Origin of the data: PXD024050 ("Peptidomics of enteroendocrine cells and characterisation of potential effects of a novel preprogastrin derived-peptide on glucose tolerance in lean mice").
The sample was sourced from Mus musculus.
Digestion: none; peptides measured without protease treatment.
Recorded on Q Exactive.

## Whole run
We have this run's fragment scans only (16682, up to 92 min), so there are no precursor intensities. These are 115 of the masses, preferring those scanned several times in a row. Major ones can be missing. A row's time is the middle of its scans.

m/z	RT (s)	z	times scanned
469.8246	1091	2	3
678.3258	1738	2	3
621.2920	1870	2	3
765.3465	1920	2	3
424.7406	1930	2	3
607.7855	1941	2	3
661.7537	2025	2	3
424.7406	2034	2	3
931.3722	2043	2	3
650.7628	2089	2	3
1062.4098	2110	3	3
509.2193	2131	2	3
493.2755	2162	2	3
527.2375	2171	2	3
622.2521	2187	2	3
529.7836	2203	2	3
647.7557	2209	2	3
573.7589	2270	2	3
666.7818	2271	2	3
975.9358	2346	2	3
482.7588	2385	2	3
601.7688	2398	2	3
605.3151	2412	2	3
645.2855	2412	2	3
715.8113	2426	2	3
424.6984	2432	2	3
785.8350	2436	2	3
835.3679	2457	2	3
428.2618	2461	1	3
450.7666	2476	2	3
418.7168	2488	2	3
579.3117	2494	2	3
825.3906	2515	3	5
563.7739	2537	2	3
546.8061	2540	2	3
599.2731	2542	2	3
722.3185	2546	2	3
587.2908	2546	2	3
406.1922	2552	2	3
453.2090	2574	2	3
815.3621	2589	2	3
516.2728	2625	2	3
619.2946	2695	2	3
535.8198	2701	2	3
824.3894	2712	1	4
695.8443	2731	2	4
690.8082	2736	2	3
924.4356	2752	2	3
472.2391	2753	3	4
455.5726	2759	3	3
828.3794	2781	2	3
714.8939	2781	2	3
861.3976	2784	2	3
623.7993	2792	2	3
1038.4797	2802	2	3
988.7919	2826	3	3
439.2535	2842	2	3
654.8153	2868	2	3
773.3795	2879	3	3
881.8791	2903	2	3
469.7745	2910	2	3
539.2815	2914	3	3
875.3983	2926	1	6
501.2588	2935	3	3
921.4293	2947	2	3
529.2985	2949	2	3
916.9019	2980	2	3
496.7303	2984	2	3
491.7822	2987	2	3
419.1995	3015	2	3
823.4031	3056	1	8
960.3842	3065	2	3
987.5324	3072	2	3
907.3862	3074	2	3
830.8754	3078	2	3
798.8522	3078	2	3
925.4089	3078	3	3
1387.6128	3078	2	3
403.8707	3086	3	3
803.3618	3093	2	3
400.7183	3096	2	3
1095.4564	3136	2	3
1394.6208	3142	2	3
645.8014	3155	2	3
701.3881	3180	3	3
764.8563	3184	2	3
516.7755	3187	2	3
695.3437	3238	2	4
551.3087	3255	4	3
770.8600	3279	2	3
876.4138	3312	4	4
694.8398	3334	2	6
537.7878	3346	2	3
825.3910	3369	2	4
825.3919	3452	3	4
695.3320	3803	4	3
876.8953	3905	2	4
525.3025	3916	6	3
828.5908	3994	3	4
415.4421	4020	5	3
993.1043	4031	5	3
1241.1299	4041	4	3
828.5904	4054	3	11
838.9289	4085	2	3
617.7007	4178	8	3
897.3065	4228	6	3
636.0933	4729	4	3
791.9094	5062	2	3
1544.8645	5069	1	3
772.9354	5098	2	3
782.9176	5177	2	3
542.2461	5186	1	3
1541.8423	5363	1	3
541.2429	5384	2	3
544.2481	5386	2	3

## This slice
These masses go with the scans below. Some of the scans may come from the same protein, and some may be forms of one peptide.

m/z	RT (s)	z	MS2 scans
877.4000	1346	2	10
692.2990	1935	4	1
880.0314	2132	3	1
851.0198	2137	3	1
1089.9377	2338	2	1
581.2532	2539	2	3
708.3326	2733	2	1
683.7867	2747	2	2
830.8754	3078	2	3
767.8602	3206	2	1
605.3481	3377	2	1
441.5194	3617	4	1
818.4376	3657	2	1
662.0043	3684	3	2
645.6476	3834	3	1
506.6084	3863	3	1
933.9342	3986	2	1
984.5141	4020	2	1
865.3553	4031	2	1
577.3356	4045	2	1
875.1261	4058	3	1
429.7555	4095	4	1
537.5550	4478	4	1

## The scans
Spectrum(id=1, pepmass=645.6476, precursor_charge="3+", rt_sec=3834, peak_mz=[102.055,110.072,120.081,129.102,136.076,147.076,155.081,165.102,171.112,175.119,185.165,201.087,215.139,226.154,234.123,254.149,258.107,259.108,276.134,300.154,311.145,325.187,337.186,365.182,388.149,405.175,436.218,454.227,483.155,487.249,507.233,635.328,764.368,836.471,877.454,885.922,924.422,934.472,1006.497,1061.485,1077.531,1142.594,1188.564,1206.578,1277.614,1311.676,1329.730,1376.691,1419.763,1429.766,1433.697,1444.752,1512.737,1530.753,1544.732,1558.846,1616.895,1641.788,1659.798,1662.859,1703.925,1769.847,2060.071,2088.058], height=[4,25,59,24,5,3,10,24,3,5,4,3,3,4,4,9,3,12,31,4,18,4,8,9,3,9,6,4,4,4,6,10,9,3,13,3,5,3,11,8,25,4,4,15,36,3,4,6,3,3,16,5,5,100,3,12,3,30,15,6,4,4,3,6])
Assignments: immonium E (102.055) | immonium F (120.081) | int PG (155.081) | int VA (171.112) | y1 (175.119) | int AE (201.087) | int PGV (254.149) | int QE (258.107) | b2-NH3 (259.108) | b2 (276.134) | int VAE (300.154) | int PGVA (325.187) | b3-NH3 (388.149) | b3 (405.175) | int PGVAE (454.227) | y4 (507.233) | y5 (635.328) | y6 (764.368) | y7 (877.454) | y16-NH3^2 (885.922) | y8 (1006.497) | y9 (1077.531) | y10-H2O (1188.564) | y10 (1206.578) | y11 (1277.614) | y12 (1376.691) | y13 (1433.697) | y14-H2O (1512.737) | y14 (1530.753) | y15-H2O (1641.788) | y15 (1659.798) | y16-H2O (1769.847)
Top hit: FQEPGVAEAELEKNMSR
How sure: 99%

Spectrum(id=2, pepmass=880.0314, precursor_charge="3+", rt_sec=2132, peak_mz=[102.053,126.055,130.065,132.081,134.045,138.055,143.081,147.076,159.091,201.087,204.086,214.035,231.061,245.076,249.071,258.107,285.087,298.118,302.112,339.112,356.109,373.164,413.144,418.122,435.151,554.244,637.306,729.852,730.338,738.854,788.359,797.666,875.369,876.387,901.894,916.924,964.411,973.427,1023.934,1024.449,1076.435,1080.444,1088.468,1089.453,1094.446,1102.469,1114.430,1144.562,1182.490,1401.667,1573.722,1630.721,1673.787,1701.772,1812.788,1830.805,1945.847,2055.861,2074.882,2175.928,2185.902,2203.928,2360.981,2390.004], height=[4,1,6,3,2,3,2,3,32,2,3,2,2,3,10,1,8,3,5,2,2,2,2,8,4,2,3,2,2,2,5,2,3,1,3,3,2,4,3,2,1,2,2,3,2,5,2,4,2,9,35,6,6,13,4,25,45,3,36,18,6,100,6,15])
Assignments: immonium E (102.053) | y1 (134.045) | a2 (147.076) | immonium W (159.091) | int AE (201.087) | y2-H2O (231.061) | int ED (245.076) | y2 (249.071) | int EQ (258.107) | int WD (302.112) | y3 (435.151) | b11^2 (637.306) | b13^2 (729.852) | b18-H2O^2 (964.411) | b18^2 (973.427) | b20^2 (1102.469) | b10 (1144.562) | b12 (1401.667) | b14 (1573.722) | b15 (1630.721) | a16 (1673.787) | b16 (1701.772) | b17-H2O (1812.788) | b17 (1830.805) | b18 (1945.847) | b19 (2074.882) | a20 (2175.928) | b20-H2O (2185.902) | b20 (2203.928) | b21 (2390.004)
Top hit: SSERNTAEIREQGDGAEDEEWDD
How sure: 99%

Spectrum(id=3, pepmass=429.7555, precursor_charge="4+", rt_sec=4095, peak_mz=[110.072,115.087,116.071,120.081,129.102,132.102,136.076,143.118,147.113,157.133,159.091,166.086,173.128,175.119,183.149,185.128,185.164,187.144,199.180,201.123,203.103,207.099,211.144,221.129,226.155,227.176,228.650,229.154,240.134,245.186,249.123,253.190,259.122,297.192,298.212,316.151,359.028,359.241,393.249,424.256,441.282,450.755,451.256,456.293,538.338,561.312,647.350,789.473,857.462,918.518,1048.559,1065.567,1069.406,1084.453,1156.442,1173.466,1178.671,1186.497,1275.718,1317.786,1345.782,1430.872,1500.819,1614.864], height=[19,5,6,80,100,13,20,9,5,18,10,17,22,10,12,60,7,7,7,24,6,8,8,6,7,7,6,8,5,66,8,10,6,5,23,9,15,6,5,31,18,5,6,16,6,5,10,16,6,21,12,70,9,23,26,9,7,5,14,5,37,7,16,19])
Assignments: immonium F (120.081) | y1 (166.086) | b2-NH3 (211.144) | y5^3 (221.129) | b4-NH3 (424.256) | b4 (441.282) | y7-H2O^2 (450.755) | y7-NH3^2 (451.256) | b5 (538.338) | int FEKR (561.312) | y6 (789.473) | y7 (918.518) | y8-NH3 (1048.559) | y8 (1065.567) | y9 (1178.671) | y10 (1275.718)
Top hit: KVVNPLFEKRPKNF
How sure: 99%

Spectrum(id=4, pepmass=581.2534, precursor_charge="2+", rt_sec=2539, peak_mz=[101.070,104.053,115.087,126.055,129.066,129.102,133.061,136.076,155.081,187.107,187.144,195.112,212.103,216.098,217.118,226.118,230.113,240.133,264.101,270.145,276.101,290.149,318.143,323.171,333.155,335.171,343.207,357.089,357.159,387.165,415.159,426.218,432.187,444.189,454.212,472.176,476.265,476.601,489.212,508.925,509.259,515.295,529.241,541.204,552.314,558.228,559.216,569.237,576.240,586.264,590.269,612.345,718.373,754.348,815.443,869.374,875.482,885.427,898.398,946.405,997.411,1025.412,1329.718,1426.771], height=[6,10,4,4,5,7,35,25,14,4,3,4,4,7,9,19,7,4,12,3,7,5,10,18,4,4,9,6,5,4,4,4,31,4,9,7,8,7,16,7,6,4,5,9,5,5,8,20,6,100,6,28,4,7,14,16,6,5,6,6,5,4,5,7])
Assignments: immonium Q (101.070) | immonium M (104.053) | y1 (133.061) | immonium Y (136.076) | y2 (264.101) | int PGY (318.143) | int PPQ (323.171) | int PQM (357.159) | int PGYN (432.187) | b5-H2O (444.189) | int PPQM (454.212) | y4 (489.212) | int PGYNP (529.241) | b6-H2O (558.228) | b6-NH3 (559.216) | y5-NH3 (569.237) | b6 (576.240) | y5 (586.264) | b9 (898.398)
Top hit: GSPGYNPPQMN
How sure: 90%

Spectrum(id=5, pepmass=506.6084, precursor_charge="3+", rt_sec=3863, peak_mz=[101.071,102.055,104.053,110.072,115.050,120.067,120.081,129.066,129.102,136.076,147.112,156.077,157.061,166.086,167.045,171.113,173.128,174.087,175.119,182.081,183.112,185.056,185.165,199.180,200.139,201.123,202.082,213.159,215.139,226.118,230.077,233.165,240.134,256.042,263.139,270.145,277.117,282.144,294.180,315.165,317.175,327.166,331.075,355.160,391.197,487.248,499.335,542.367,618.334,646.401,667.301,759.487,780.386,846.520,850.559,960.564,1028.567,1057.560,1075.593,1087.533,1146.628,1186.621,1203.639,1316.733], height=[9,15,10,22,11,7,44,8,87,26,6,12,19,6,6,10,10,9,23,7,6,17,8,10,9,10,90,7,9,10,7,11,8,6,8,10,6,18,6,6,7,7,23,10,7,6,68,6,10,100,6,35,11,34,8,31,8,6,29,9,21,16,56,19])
Assignments: int GA-CO (101.071) | immonium F (120.081) | int GA (129.066) | int LG (171.113) | int SI-CO (173.128) | a2 (174.087) | y1 (175.119) | int SI-H2O (183.112) | b2-NH3 (185.056) | int SI (201.123) | b2 (202.082) | int DN (230.077) | b3 (315.165) | b4-NH3 (355.160) | y4 (499.335) | y5 (646.401) | y6 (759.487) | y7 (846.520) | y8 (960.564) | y9 (1075.593) | y10 (1146.628) | y11-NH3 (1186.621) | y11 (1203.639) | y12 (1316.733)
Top hit: SNLGADNSIFPKVR
How sure: 99%

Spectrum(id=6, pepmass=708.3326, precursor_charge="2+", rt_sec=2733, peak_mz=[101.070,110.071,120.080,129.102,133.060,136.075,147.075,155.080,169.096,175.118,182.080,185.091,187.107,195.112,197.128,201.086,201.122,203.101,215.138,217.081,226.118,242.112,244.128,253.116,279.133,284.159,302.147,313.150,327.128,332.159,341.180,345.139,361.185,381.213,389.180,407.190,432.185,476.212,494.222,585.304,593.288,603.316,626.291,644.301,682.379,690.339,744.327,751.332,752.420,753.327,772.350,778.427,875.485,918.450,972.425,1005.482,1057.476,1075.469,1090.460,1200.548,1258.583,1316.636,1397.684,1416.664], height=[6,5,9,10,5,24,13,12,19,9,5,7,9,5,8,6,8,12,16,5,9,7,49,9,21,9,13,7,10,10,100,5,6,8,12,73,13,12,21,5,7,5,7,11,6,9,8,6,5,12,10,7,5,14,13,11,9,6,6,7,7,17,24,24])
Assignments: immonium Q (101.070) | immonium Y (136.075) | y1 (147.075) | b2 (169.096) | y2-H2O (226.118) | int GSP (242.112) | y2 (244.128) | int PAGS (313.150) | b3 (332.159) | y3 (341.180) | int YPAG (389.180) | int PGYN (432.185) | b7-H2O (626.291) | b7 (644.301) | b11-H2O (1057.476) | b11 (1075.469)
Top hit: PAYPAGSPGYNPPQ
How sure: 90%

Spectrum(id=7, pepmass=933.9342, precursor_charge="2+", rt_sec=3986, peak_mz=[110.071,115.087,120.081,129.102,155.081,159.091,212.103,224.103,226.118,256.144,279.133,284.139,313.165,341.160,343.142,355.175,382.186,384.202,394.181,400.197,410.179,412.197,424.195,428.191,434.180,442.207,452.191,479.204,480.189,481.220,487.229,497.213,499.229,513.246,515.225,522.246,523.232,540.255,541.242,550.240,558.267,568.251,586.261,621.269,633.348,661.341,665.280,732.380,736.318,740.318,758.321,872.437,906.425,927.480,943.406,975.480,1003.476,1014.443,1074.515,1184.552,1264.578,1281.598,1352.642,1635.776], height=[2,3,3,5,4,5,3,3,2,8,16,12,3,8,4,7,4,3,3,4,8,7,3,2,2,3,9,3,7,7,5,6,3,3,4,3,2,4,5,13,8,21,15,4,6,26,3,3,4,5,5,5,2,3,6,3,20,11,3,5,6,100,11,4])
Assignments: immonium H (110.071) | int GP (155.081) | immonium W (159.091) | int PN (212.103) | int APG (226.118) | int PW-CO (256.144) | y2 (279.133) | int PW (284.139) | int GPW (341.160) | int PNM (343.142) | int PWA (355.175) | int AGQH (394.181) | y3 (410.179) | int GPWA (412.197) | int SGPW (428.191) | a5 (487.229) | b5-H2O (497.213) | b5 (515.225) | a6 (558.267) | b6-H2O (568.251) | b6 (586.261) | y5 (621.269) | y6 (758.321) | y8 (943.406) | y9 (1014.443) | y11 (1184.552) | y12-NH3 (1264.578) | y12 (1281.598) | y13 (1352.642) | y15 (1635.776)
Top hit: SSGPWAPGIAGQHPNMPY
How sure: 99%

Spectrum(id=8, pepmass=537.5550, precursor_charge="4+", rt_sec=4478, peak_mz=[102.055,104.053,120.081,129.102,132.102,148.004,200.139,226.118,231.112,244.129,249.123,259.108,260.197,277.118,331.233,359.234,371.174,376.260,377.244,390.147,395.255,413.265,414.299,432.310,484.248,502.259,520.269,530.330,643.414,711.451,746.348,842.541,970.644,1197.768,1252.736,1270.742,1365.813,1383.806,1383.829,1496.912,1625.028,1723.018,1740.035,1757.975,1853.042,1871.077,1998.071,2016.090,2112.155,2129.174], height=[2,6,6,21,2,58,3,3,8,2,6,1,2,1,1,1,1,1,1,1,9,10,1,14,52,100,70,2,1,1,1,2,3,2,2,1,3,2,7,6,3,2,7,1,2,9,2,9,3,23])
Assignments: a1 (102.055) | immonium M (104.053) | immonium F (120.081) | y1 (132.102) | int KA (200.139) | int DK (244.129) | a2 (249.123) | b2-H2O (259.108) | y2 (260.197) | b2 (277.118) | y3 (331.233) | b3-H2O (390.147) | y8-NH3^2 (413.265) | y5 (530.330) | y6 (643.414) | b6-H2O (746.348) | y8 (842.541) | y9 (970.644) | y11 (1197.768) | y13-H2O (1365.813) | y13 (1383.829) | y14 (1496.912) | y16-NH3 (1723.018) | y16 (1740.035) | y17 (1871.077) | b18-H2O (1998.071) | b18 (2016.090)
Top hit: EFMDKLGENLKAKLAQAKL
How sure: 99%

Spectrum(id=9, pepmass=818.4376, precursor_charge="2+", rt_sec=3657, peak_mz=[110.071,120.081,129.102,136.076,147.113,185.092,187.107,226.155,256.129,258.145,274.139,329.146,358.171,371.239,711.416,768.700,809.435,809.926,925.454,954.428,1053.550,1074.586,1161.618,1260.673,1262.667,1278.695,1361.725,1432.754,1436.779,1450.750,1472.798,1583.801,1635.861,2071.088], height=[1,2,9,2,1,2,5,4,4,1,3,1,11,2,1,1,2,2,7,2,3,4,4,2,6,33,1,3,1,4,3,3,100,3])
Assignments: immonium Y (136.076) | b4 (358.171) | b7 (711.416) | p-H2O^2 (809.435) | p-NH3^2 (809.926) | y8 (925.454) | y9 (1053.550) | y11 (1278.695) | b14-H2O (1436.779) | y13 (1450.750) | p (1635.861)
Top hit: GKGDPKKPRGKMSSY
How sure: 90%

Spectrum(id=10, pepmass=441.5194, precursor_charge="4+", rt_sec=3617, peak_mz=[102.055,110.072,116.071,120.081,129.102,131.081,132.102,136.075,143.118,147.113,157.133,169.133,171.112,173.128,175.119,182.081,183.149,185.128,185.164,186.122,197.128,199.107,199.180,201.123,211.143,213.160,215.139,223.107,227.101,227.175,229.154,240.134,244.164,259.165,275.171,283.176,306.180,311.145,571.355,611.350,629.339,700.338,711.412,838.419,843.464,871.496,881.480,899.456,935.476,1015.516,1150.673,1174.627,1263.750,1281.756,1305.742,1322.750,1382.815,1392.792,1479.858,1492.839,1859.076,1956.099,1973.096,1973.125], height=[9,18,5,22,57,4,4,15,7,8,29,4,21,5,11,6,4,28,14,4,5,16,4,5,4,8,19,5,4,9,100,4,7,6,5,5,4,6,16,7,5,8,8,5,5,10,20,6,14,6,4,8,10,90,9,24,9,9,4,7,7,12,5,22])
Assignments: y1-H2O (129.102) | y1 (147.113) | a2 (157.133) | b2 (185.128) | y2-NH3 (201.123) | y3 (275.171) | int PGK (283.176) | y6 (571.355) | y10 (871.496) | y14-H2O (1263.750) | y14 (1281.756) | y15 (1382.815) | y16 (1479.858)
Top hit: ALVPTPGKKGAATPAKGAK
How sure: 90%

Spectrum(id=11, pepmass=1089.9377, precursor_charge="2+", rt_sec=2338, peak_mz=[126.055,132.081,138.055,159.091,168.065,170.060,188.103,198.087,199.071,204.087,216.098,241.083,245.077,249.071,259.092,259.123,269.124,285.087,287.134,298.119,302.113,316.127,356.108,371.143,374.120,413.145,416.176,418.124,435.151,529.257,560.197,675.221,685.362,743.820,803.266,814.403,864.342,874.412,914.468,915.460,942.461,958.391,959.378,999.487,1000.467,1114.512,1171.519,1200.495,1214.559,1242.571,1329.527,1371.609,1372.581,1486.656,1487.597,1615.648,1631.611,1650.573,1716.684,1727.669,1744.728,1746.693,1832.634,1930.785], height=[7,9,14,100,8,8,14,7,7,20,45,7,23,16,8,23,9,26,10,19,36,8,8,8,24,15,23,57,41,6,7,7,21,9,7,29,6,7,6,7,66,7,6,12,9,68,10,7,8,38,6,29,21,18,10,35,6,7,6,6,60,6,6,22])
Against scan 2, the neutral mass is about 459.21 Da lighter. Recurring here: scan 2's y2 and y3. Shifted by that mass: that scan's b10 to 685.362 (b6 here), b12 to 942.461 (b8 here), b14 to 1114.512 (b10 here), b15 to 1171.519 (b11 here), b16 to 1242.571 (b12 here).
Assignments: immonium W (159.091) | a2 (188.103) | b2-H2O (198.087) | b2-NH3 (199.071) | b2 (216.098) | int EE-H2O (241.083) | int ED (245.077) | y2 (249.071) | int EE (259.092) | b3-H2O (269.124) | b3 (287.134) | int EW-H2O (298.119) | int WD (302.113) | int EW (316.127) | int EDE-H2O (356.108) | int EDE (374.120) | b4 (416.176) | y3 (435.151) | b5 (529.257) | int DEEW (560.197) | y5-H2O (675.221) | b6 (685.362) | b14^2 (743.820) | b7 (814.403) | b16-NH3^2 (864.342) | a8 (914.468) | b8 (942.461) | b9 (999.487) | b10 (1114.512) | b11 (1171.519) | b12 (1242.571) | b13 (1371.609) | b14 (1486.656) | b16 (1744.728) | b17 (1930.785)
Top hit: NTAEIREQGDGAEDEEWDD
How sure: 99%

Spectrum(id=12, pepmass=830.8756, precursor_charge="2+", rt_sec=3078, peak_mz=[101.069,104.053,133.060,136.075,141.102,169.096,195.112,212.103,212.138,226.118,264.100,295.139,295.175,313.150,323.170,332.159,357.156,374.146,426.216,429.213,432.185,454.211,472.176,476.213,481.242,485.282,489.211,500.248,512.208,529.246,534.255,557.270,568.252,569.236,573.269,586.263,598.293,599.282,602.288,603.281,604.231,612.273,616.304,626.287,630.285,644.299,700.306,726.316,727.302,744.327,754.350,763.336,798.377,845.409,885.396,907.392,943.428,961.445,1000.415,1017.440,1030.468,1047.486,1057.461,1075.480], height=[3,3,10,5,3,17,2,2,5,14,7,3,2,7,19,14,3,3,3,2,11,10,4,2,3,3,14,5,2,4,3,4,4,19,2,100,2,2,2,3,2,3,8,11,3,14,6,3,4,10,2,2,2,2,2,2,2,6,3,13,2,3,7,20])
Against scan 6, this peptide measures about 245.09 Da heavier. Recurring here: scan 6's b2, b3, b7 and b11. Shifted by that mass: that scan's y2 to 489.211 (y4 here), y3 to 586.263 (y5 here).
Assignments: immonium Q (101.069) | immonium M (104.053) | y1 (133.060) | immonium Y (136.075) | a2 (141.102) | b2 (169.096) | int PP (195.112) | int NP (212.103) | int PQ (226.118) | y2 (264.100) | int PAGS (313.150) | int PPQ (323.170) | b3 (332.159) | int PQM (357.156) | y3-H2O (374.146) | b4 (429.213) | int PGYN (432.185) | int PPQM (454.211) | y4 (489.211) | b5 (500.248) | b6 (557.270) | y5-NH3 (569.236) | y5 (586.263) | a7 (616.304) | b7-H2O (626.287) | b7 (644.299) | y6 (700.306) | b9 (798.377) | b10-H2O (943.428) | b10 (961.445) | y9-NH3 (1000.415) | y9 (1017.440) | a11 (1047.486) | b11-H2O (1057.461) | b11 (1075.480)
Top hit: PAYPAGSPGYNPPQMN
How sure: 99%

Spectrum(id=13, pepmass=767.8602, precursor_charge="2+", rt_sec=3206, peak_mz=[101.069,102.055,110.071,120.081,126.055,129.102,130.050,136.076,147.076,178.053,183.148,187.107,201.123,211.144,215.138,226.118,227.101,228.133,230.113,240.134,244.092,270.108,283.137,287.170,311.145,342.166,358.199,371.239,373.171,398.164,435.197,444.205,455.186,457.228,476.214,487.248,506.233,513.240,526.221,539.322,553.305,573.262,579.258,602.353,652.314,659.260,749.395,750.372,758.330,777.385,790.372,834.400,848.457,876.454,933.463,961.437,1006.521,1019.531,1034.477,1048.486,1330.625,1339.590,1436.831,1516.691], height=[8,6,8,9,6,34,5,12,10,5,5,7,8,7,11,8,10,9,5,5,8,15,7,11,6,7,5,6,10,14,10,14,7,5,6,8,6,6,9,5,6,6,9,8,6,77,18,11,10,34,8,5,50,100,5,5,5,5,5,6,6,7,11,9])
Assignments: immonium Y (136.076) | int GAT (230.113) | y3-H2O (244.092) | int PGD (270.108) | int PGDQ (398.164) | b3 (435.197) | int PGDQG (455.186) | int PGDQGA (526.221) | y7 (659.260) | a7 (749.395) | y8 (758.330) | b7 (777.385) | a8 (848.457) | b8 (876.454) | b13 (1330.625)
Top hit: RYDGATIVPGDQGAD
How sure: 90%

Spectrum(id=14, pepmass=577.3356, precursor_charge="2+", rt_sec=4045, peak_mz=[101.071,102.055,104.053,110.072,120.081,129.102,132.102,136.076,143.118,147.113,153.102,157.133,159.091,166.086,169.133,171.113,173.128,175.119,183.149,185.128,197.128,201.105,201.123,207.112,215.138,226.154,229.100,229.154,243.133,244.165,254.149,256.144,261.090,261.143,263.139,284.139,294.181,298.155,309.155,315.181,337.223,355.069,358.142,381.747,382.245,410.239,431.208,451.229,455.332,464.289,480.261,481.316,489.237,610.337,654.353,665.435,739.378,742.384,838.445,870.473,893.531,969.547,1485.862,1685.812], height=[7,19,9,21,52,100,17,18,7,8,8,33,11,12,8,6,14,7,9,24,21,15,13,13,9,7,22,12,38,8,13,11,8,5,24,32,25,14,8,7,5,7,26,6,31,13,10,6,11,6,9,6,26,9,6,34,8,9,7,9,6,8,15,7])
Assignments: immonium E (102.055) | immonium M (104.053) | y1 (132.102) | a2 (157.133) | b2 (185.128) | y2-H2O (243.133) | int PGV (254.149) | y2 (261.143) | int PME (358.142) | b8^2 (381.747) | int VKPG (382.245) | y4 (489.237) | b7 (665.435) | y7 (742.384) | y8 (870.473) | b9 (893.531) | y9 (969.547)
Top hit: AIVKPGVPMEI
How sure: 99%

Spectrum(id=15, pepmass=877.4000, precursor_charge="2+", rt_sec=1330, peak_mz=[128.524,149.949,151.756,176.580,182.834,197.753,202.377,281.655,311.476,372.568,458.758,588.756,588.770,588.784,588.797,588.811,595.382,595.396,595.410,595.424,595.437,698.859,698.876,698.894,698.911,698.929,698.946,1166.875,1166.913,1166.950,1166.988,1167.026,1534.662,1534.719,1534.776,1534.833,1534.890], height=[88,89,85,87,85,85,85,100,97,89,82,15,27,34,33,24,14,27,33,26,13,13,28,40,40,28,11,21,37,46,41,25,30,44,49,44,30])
Assignments: -
Top hit: not identified

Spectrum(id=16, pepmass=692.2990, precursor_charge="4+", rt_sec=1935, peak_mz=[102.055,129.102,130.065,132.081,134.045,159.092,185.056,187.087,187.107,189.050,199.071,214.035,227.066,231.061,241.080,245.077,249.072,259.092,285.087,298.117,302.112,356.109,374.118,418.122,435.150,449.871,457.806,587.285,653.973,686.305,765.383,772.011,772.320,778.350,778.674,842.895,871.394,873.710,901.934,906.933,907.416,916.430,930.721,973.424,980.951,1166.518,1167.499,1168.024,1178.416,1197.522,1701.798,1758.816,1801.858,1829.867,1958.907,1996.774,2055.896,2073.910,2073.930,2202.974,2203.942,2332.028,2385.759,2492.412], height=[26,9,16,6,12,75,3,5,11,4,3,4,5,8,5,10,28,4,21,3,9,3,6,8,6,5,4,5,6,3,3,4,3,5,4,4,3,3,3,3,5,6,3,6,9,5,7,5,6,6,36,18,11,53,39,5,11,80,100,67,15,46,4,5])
Relative to scan 2, the neutral mass is about 128.09 Da heavier. Recurring here: that scan's y1, y2 and y3. Moved by the same mass: that scan's b14 to 1701.798 (b15 here), b15 to 1758.816 (b16 here), b16 to 1829.867 (b17 here), b17 to 1958.907 (b18 here), b18 to 2073.930 (b19 here).
Assignments: immonium E (102.055) | y1 (134.045) | immonium W (159.092) | int ED-H2O (227.066) | y2-H2O (231.061) | int EE-H2O (241.080) | int ED (245.077) | y2 (249.072) | int EE (259.092) | int WD (302.112) | int EDE-H2O (356.109) | int EDE (374.118) | y3 (435.150) | b13^2 (765.383) | b15-NH3^2 (842.895) | b16-NH3^2 (871.394) | b17-NH3^2 (906.933) | b21^2 (1166.518) | b15 (1701.798) | b16 (1758.816) | b17 (1829.867) | b18 (1958.907) | b19-H2O (2055.896) | b19 (2073.930) | b20 (2202.974) | b21 (2332.028)
Top hit: KSSERNTAEIREQGDGAEDEEWDD
How sure: 90%

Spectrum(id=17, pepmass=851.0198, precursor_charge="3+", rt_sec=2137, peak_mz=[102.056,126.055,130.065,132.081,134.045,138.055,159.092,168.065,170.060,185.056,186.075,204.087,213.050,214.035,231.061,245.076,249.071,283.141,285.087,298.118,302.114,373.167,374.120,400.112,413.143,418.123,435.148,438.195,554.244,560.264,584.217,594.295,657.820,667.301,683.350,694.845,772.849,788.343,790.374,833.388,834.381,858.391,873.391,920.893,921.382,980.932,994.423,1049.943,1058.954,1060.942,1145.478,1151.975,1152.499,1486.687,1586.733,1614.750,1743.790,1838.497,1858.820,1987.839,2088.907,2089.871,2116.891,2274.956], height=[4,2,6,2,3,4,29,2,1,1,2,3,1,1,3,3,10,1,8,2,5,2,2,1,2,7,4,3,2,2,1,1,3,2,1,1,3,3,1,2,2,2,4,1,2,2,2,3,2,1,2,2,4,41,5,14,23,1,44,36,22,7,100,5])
Against scan 2, the neutral mass is about 87.03 Da lighter. Recurring here: that scan's y1, y2 and y3. Shifted by that mass: that scan's b14 to 1486.687 (b13 here), b16 to 1614.750 (b15 here), b17 to 1743.790 (b16 here), b18 to 1858.820 (b17 here), b19 to 1987.839 (b18 here).
Assignments: immonium E (102.056) | y1 (134.045) | immonium W (159.092) | y2-H2O (231.061) | int ED (245.076) | y2 (249.071) | int WD (302.114) | int EDE (374.120) | y3 (435.148) | b11^2 (657.820) | b7 (788.343) | b17-H2O^2 (920.893) | b17-NH3^2 (921.382) | b18^2 (994.423) | b19-H2O^2 (1049.943) | b19^2 (1058.954) | b20^2 (1151.975) | b13 (1486.687) | b15 (1614.750) | b16 (1743.790) | b17 (1858.820) | b18 (1987.839) | a19 (2088.907) | b19 (2116.891)
Top hit: SERNTAEIREQGDGAEDEEWDD
How sure: 90%

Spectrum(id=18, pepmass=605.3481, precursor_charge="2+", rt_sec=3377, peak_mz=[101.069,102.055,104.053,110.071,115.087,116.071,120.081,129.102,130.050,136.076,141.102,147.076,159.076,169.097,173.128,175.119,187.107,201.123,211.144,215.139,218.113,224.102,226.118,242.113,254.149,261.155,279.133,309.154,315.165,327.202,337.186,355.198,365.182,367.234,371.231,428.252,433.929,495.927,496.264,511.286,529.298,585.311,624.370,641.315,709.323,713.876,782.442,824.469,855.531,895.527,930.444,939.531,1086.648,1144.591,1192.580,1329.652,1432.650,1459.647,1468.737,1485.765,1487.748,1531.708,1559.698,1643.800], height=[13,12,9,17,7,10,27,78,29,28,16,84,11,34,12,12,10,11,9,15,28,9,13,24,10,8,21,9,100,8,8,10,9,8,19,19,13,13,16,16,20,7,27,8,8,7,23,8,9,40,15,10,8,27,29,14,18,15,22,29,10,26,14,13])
Assignments: immonium E (102.055) | y1-NH3 (130.050) | y1 (147.076) | b2 (159.076) | y2 (218.113) | b3-H2O (254.149) | y3 (315.165) | int KEP-H2O (337.186) | int KEP (355.198) | int PGVL (367.234) | int IKE (371.231) | y4 (428.252) | b5-H2O (511.286) | b5 (529.298) | b8 (782.442) | b9 (895.527)
Top hit: SAIKEPGVLPAQ
How sure: 99%

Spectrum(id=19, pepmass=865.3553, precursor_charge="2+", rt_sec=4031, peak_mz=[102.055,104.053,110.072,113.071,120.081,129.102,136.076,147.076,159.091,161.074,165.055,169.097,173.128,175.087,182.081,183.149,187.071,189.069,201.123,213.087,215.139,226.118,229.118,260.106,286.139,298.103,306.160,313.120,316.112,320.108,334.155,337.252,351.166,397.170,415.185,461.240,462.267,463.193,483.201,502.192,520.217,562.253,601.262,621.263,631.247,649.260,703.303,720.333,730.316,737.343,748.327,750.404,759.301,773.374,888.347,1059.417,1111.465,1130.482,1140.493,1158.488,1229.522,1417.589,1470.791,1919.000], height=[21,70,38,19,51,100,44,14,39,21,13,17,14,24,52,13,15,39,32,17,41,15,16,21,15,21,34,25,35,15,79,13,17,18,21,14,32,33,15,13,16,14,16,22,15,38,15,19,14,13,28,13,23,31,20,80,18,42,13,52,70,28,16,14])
Assignments: immonium E (102.055) | immonium M (104.053) | immonium H (110.072) | immonium F (120.081) | immonium Y (136.076) | y1 (182.081) | int AMG (260.106) | int EEG-H2O (298.103) | y2 (313.120) | int EEG (316.112) | int MGM (320.108) | b4 (483.201) | b6 (759.301) | b7 (888.347) | b10 (1059.417) | b11-H2O (1140.493) | b11 (1158.488) | b12 (1229.522) | b14 (1417.589)
Top hit: MVHDFEEGGGVAMGMY
How sure: 99%

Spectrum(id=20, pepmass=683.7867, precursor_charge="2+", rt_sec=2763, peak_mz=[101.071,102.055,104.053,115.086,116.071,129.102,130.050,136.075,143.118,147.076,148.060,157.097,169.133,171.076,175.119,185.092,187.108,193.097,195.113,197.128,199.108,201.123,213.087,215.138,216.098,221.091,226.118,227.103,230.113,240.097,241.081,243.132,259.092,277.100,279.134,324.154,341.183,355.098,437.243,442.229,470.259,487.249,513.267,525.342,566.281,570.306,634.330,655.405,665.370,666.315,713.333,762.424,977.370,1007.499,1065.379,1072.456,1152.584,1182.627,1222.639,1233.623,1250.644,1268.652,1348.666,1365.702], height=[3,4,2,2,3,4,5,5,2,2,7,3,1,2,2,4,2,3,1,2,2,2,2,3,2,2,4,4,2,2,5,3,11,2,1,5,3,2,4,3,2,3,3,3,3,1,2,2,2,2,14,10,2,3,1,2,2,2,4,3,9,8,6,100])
Assignments: immonium E (102.055) | y1-H2O (130.050) | immonium Y (136.075) | y1 (148.060) | a2 (193.097) | b2 (221.091) | y2-H2O (259.092) | y2 (277.100) | y6 (713.333) | b10 (977.370) | b11-H2O (1072.456)
Top hit: GYGDSSSPPEIEE
How sure: 90%

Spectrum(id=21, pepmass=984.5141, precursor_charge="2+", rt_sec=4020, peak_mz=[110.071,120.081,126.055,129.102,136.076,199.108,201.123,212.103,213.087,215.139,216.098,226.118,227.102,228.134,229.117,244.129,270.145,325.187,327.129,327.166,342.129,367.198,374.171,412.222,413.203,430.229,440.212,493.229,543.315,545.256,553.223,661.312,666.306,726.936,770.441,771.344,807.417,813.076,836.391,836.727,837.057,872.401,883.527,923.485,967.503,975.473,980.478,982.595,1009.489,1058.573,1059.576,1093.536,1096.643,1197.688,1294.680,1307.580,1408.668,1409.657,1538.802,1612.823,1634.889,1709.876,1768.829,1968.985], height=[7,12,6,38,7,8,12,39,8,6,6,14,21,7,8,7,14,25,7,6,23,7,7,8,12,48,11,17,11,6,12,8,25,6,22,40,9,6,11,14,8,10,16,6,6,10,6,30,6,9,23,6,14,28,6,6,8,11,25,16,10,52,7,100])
Assignments: y2-H2O (201.123) | int IGG (228.134) | int PNL (325.187) | int DPN (327.129) | int PED (342.129) | b4-H2O (412.222) | b4-NH3 (413.203) | b4 (430.229) | int DPNL (440.212) | b5 (543.315) | y5 (545.256) | int PEDPN (553.223) | int PEDPNL (666.306) | b8 (770.441) | y7 (771.344) | y8 (872.401) | b9 (883.527) | b18-NH3^2 (923.485) | b10 (982.595) | b11 (1096.643) | b12 (1197.688) | b15 (1538.802)
Top hit: KATEIGGILVNTPEDPNLS
How sure: 99%

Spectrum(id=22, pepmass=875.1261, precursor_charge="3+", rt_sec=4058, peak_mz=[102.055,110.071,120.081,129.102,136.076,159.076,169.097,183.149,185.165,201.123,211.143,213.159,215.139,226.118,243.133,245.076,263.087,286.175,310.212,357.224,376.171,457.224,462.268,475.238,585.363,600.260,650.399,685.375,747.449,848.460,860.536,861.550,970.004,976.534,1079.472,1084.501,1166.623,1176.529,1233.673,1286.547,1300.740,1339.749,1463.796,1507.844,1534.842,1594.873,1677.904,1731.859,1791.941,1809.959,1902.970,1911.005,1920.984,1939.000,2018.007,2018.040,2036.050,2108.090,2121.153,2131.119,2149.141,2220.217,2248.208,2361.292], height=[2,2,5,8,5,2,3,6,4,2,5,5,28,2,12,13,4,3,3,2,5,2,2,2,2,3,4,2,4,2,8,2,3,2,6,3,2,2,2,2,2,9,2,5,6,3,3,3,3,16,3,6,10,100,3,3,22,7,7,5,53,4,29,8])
Assignments: -
Top hit: no peptide assigned

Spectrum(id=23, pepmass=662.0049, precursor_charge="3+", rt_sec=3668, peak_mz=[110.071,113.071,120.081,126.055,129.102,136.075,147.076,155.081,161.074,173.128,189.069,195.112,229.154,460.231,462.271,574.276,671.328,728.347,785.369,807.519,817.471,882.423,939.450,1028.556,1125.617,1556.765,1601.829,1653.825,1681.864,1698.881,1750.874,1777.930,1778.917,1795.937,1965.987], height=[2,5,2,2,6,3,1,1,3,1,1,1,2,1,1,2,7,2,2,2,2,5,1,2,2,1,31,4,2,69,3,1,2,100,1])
Assignments: y1-H2O (129.102) | int GP (155.081) | a2 (161.074) | b2 (189.069) | int PP (195.112) | y16 (1601.829) | y17-NH3 (1681.864) | y17 (1698.881) | y18-H2O (1777.930) | y18-NH3 (1778.917) | y18 (1795.937)
Top hit: MGPPVASQGGSLPASMQLQK
How sure: 60%

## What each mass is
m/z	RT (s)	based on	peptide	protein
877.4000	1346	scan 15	unlabelled	-
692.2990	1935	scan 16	KSSERNTAEIREQGDGAEDEEWDD	Arpin
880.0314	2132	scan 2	SSERNTAEIREQGDGAEDEEWDD	Arpin
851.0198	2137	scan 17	SERNTAEIREQGDGAEDEEWDD	Arpin
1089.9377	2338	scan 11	NTAEIREQGDGAEDEEWDD	Arpin
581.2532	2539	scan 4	GSPGYNPPQMN	Lgals4
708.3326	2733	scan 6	PAYPAGSPGYNPPQ	Lgals4
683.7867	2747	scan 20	GYGDSSSPPEIEE	Ephx2
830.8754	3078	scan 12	PAYPAGSPGYNPPQMN	Lgals4
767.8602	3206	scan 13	RYDGATIVPGDQGAD	Cotl1
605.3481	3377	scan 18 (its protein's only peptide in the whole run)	SAIKEPGVLPAQ	Agpat2 (rests on one peptide)
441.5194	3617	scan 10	ALVPTPGKKGAATPAKGAK	Ncl
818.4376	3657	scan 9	GKGDPKKPRGKMSSY	Hmgb1
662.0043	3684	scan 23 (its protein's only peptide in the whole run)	MGPPVASQGGSLPASMQLQK (uncertain)	Cited2, if the peptide is right (rests on one peptide)
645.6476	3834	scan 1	FQEPGVAEAELEKNMSR	Ephx2
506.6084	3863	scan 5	SNLGADNSIFPKVR	Muc13
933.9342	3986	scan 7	SSGPWAPGIAGQHPNMPY	Mapk1ip1l
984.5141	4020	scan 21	KATEIGGILVNTPEDPNLS	Ephx2
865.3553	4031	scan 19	MVHDFEEGGGVAMGMY	Idh1
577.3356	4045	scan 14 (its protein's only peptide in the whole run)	AIVKPGVPMEI	Hyou1 (rests on one peptide)
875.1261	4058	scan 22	unlabelled	-
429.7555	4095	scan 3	KVVNPLFEKRPKNF	Rpl7a
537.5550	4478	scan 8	EFMDKLGENLKAKLAQAKL	Idh1

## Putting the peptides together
- Scans 1, 20 and 21: 3 peptides of Bifunctional epoxide hydrolase 2 (Ephx2, P34914). These scans cover residues 293-305, 385-401 and 420-438 of its 554 residues.
- Scans 2, 11, 16 and 17: 4 peptides of Arpin (Arpin, Q9D0A3). These scans cover residues 203-226 of its 226 residues.
- Scans 4, 6 and 12: 3 peptides of Galectin-4 (Lgals4, Q8K419). These scans cover residues 166-181 of its 326 residues.
- Scans 8 and 19: 2 peptides of Isocitrate dehydrogenase [NADP] cytoplasmic (Idh1, O88844). These scans cover residues 168-183 and 396-414 of its 414 residues.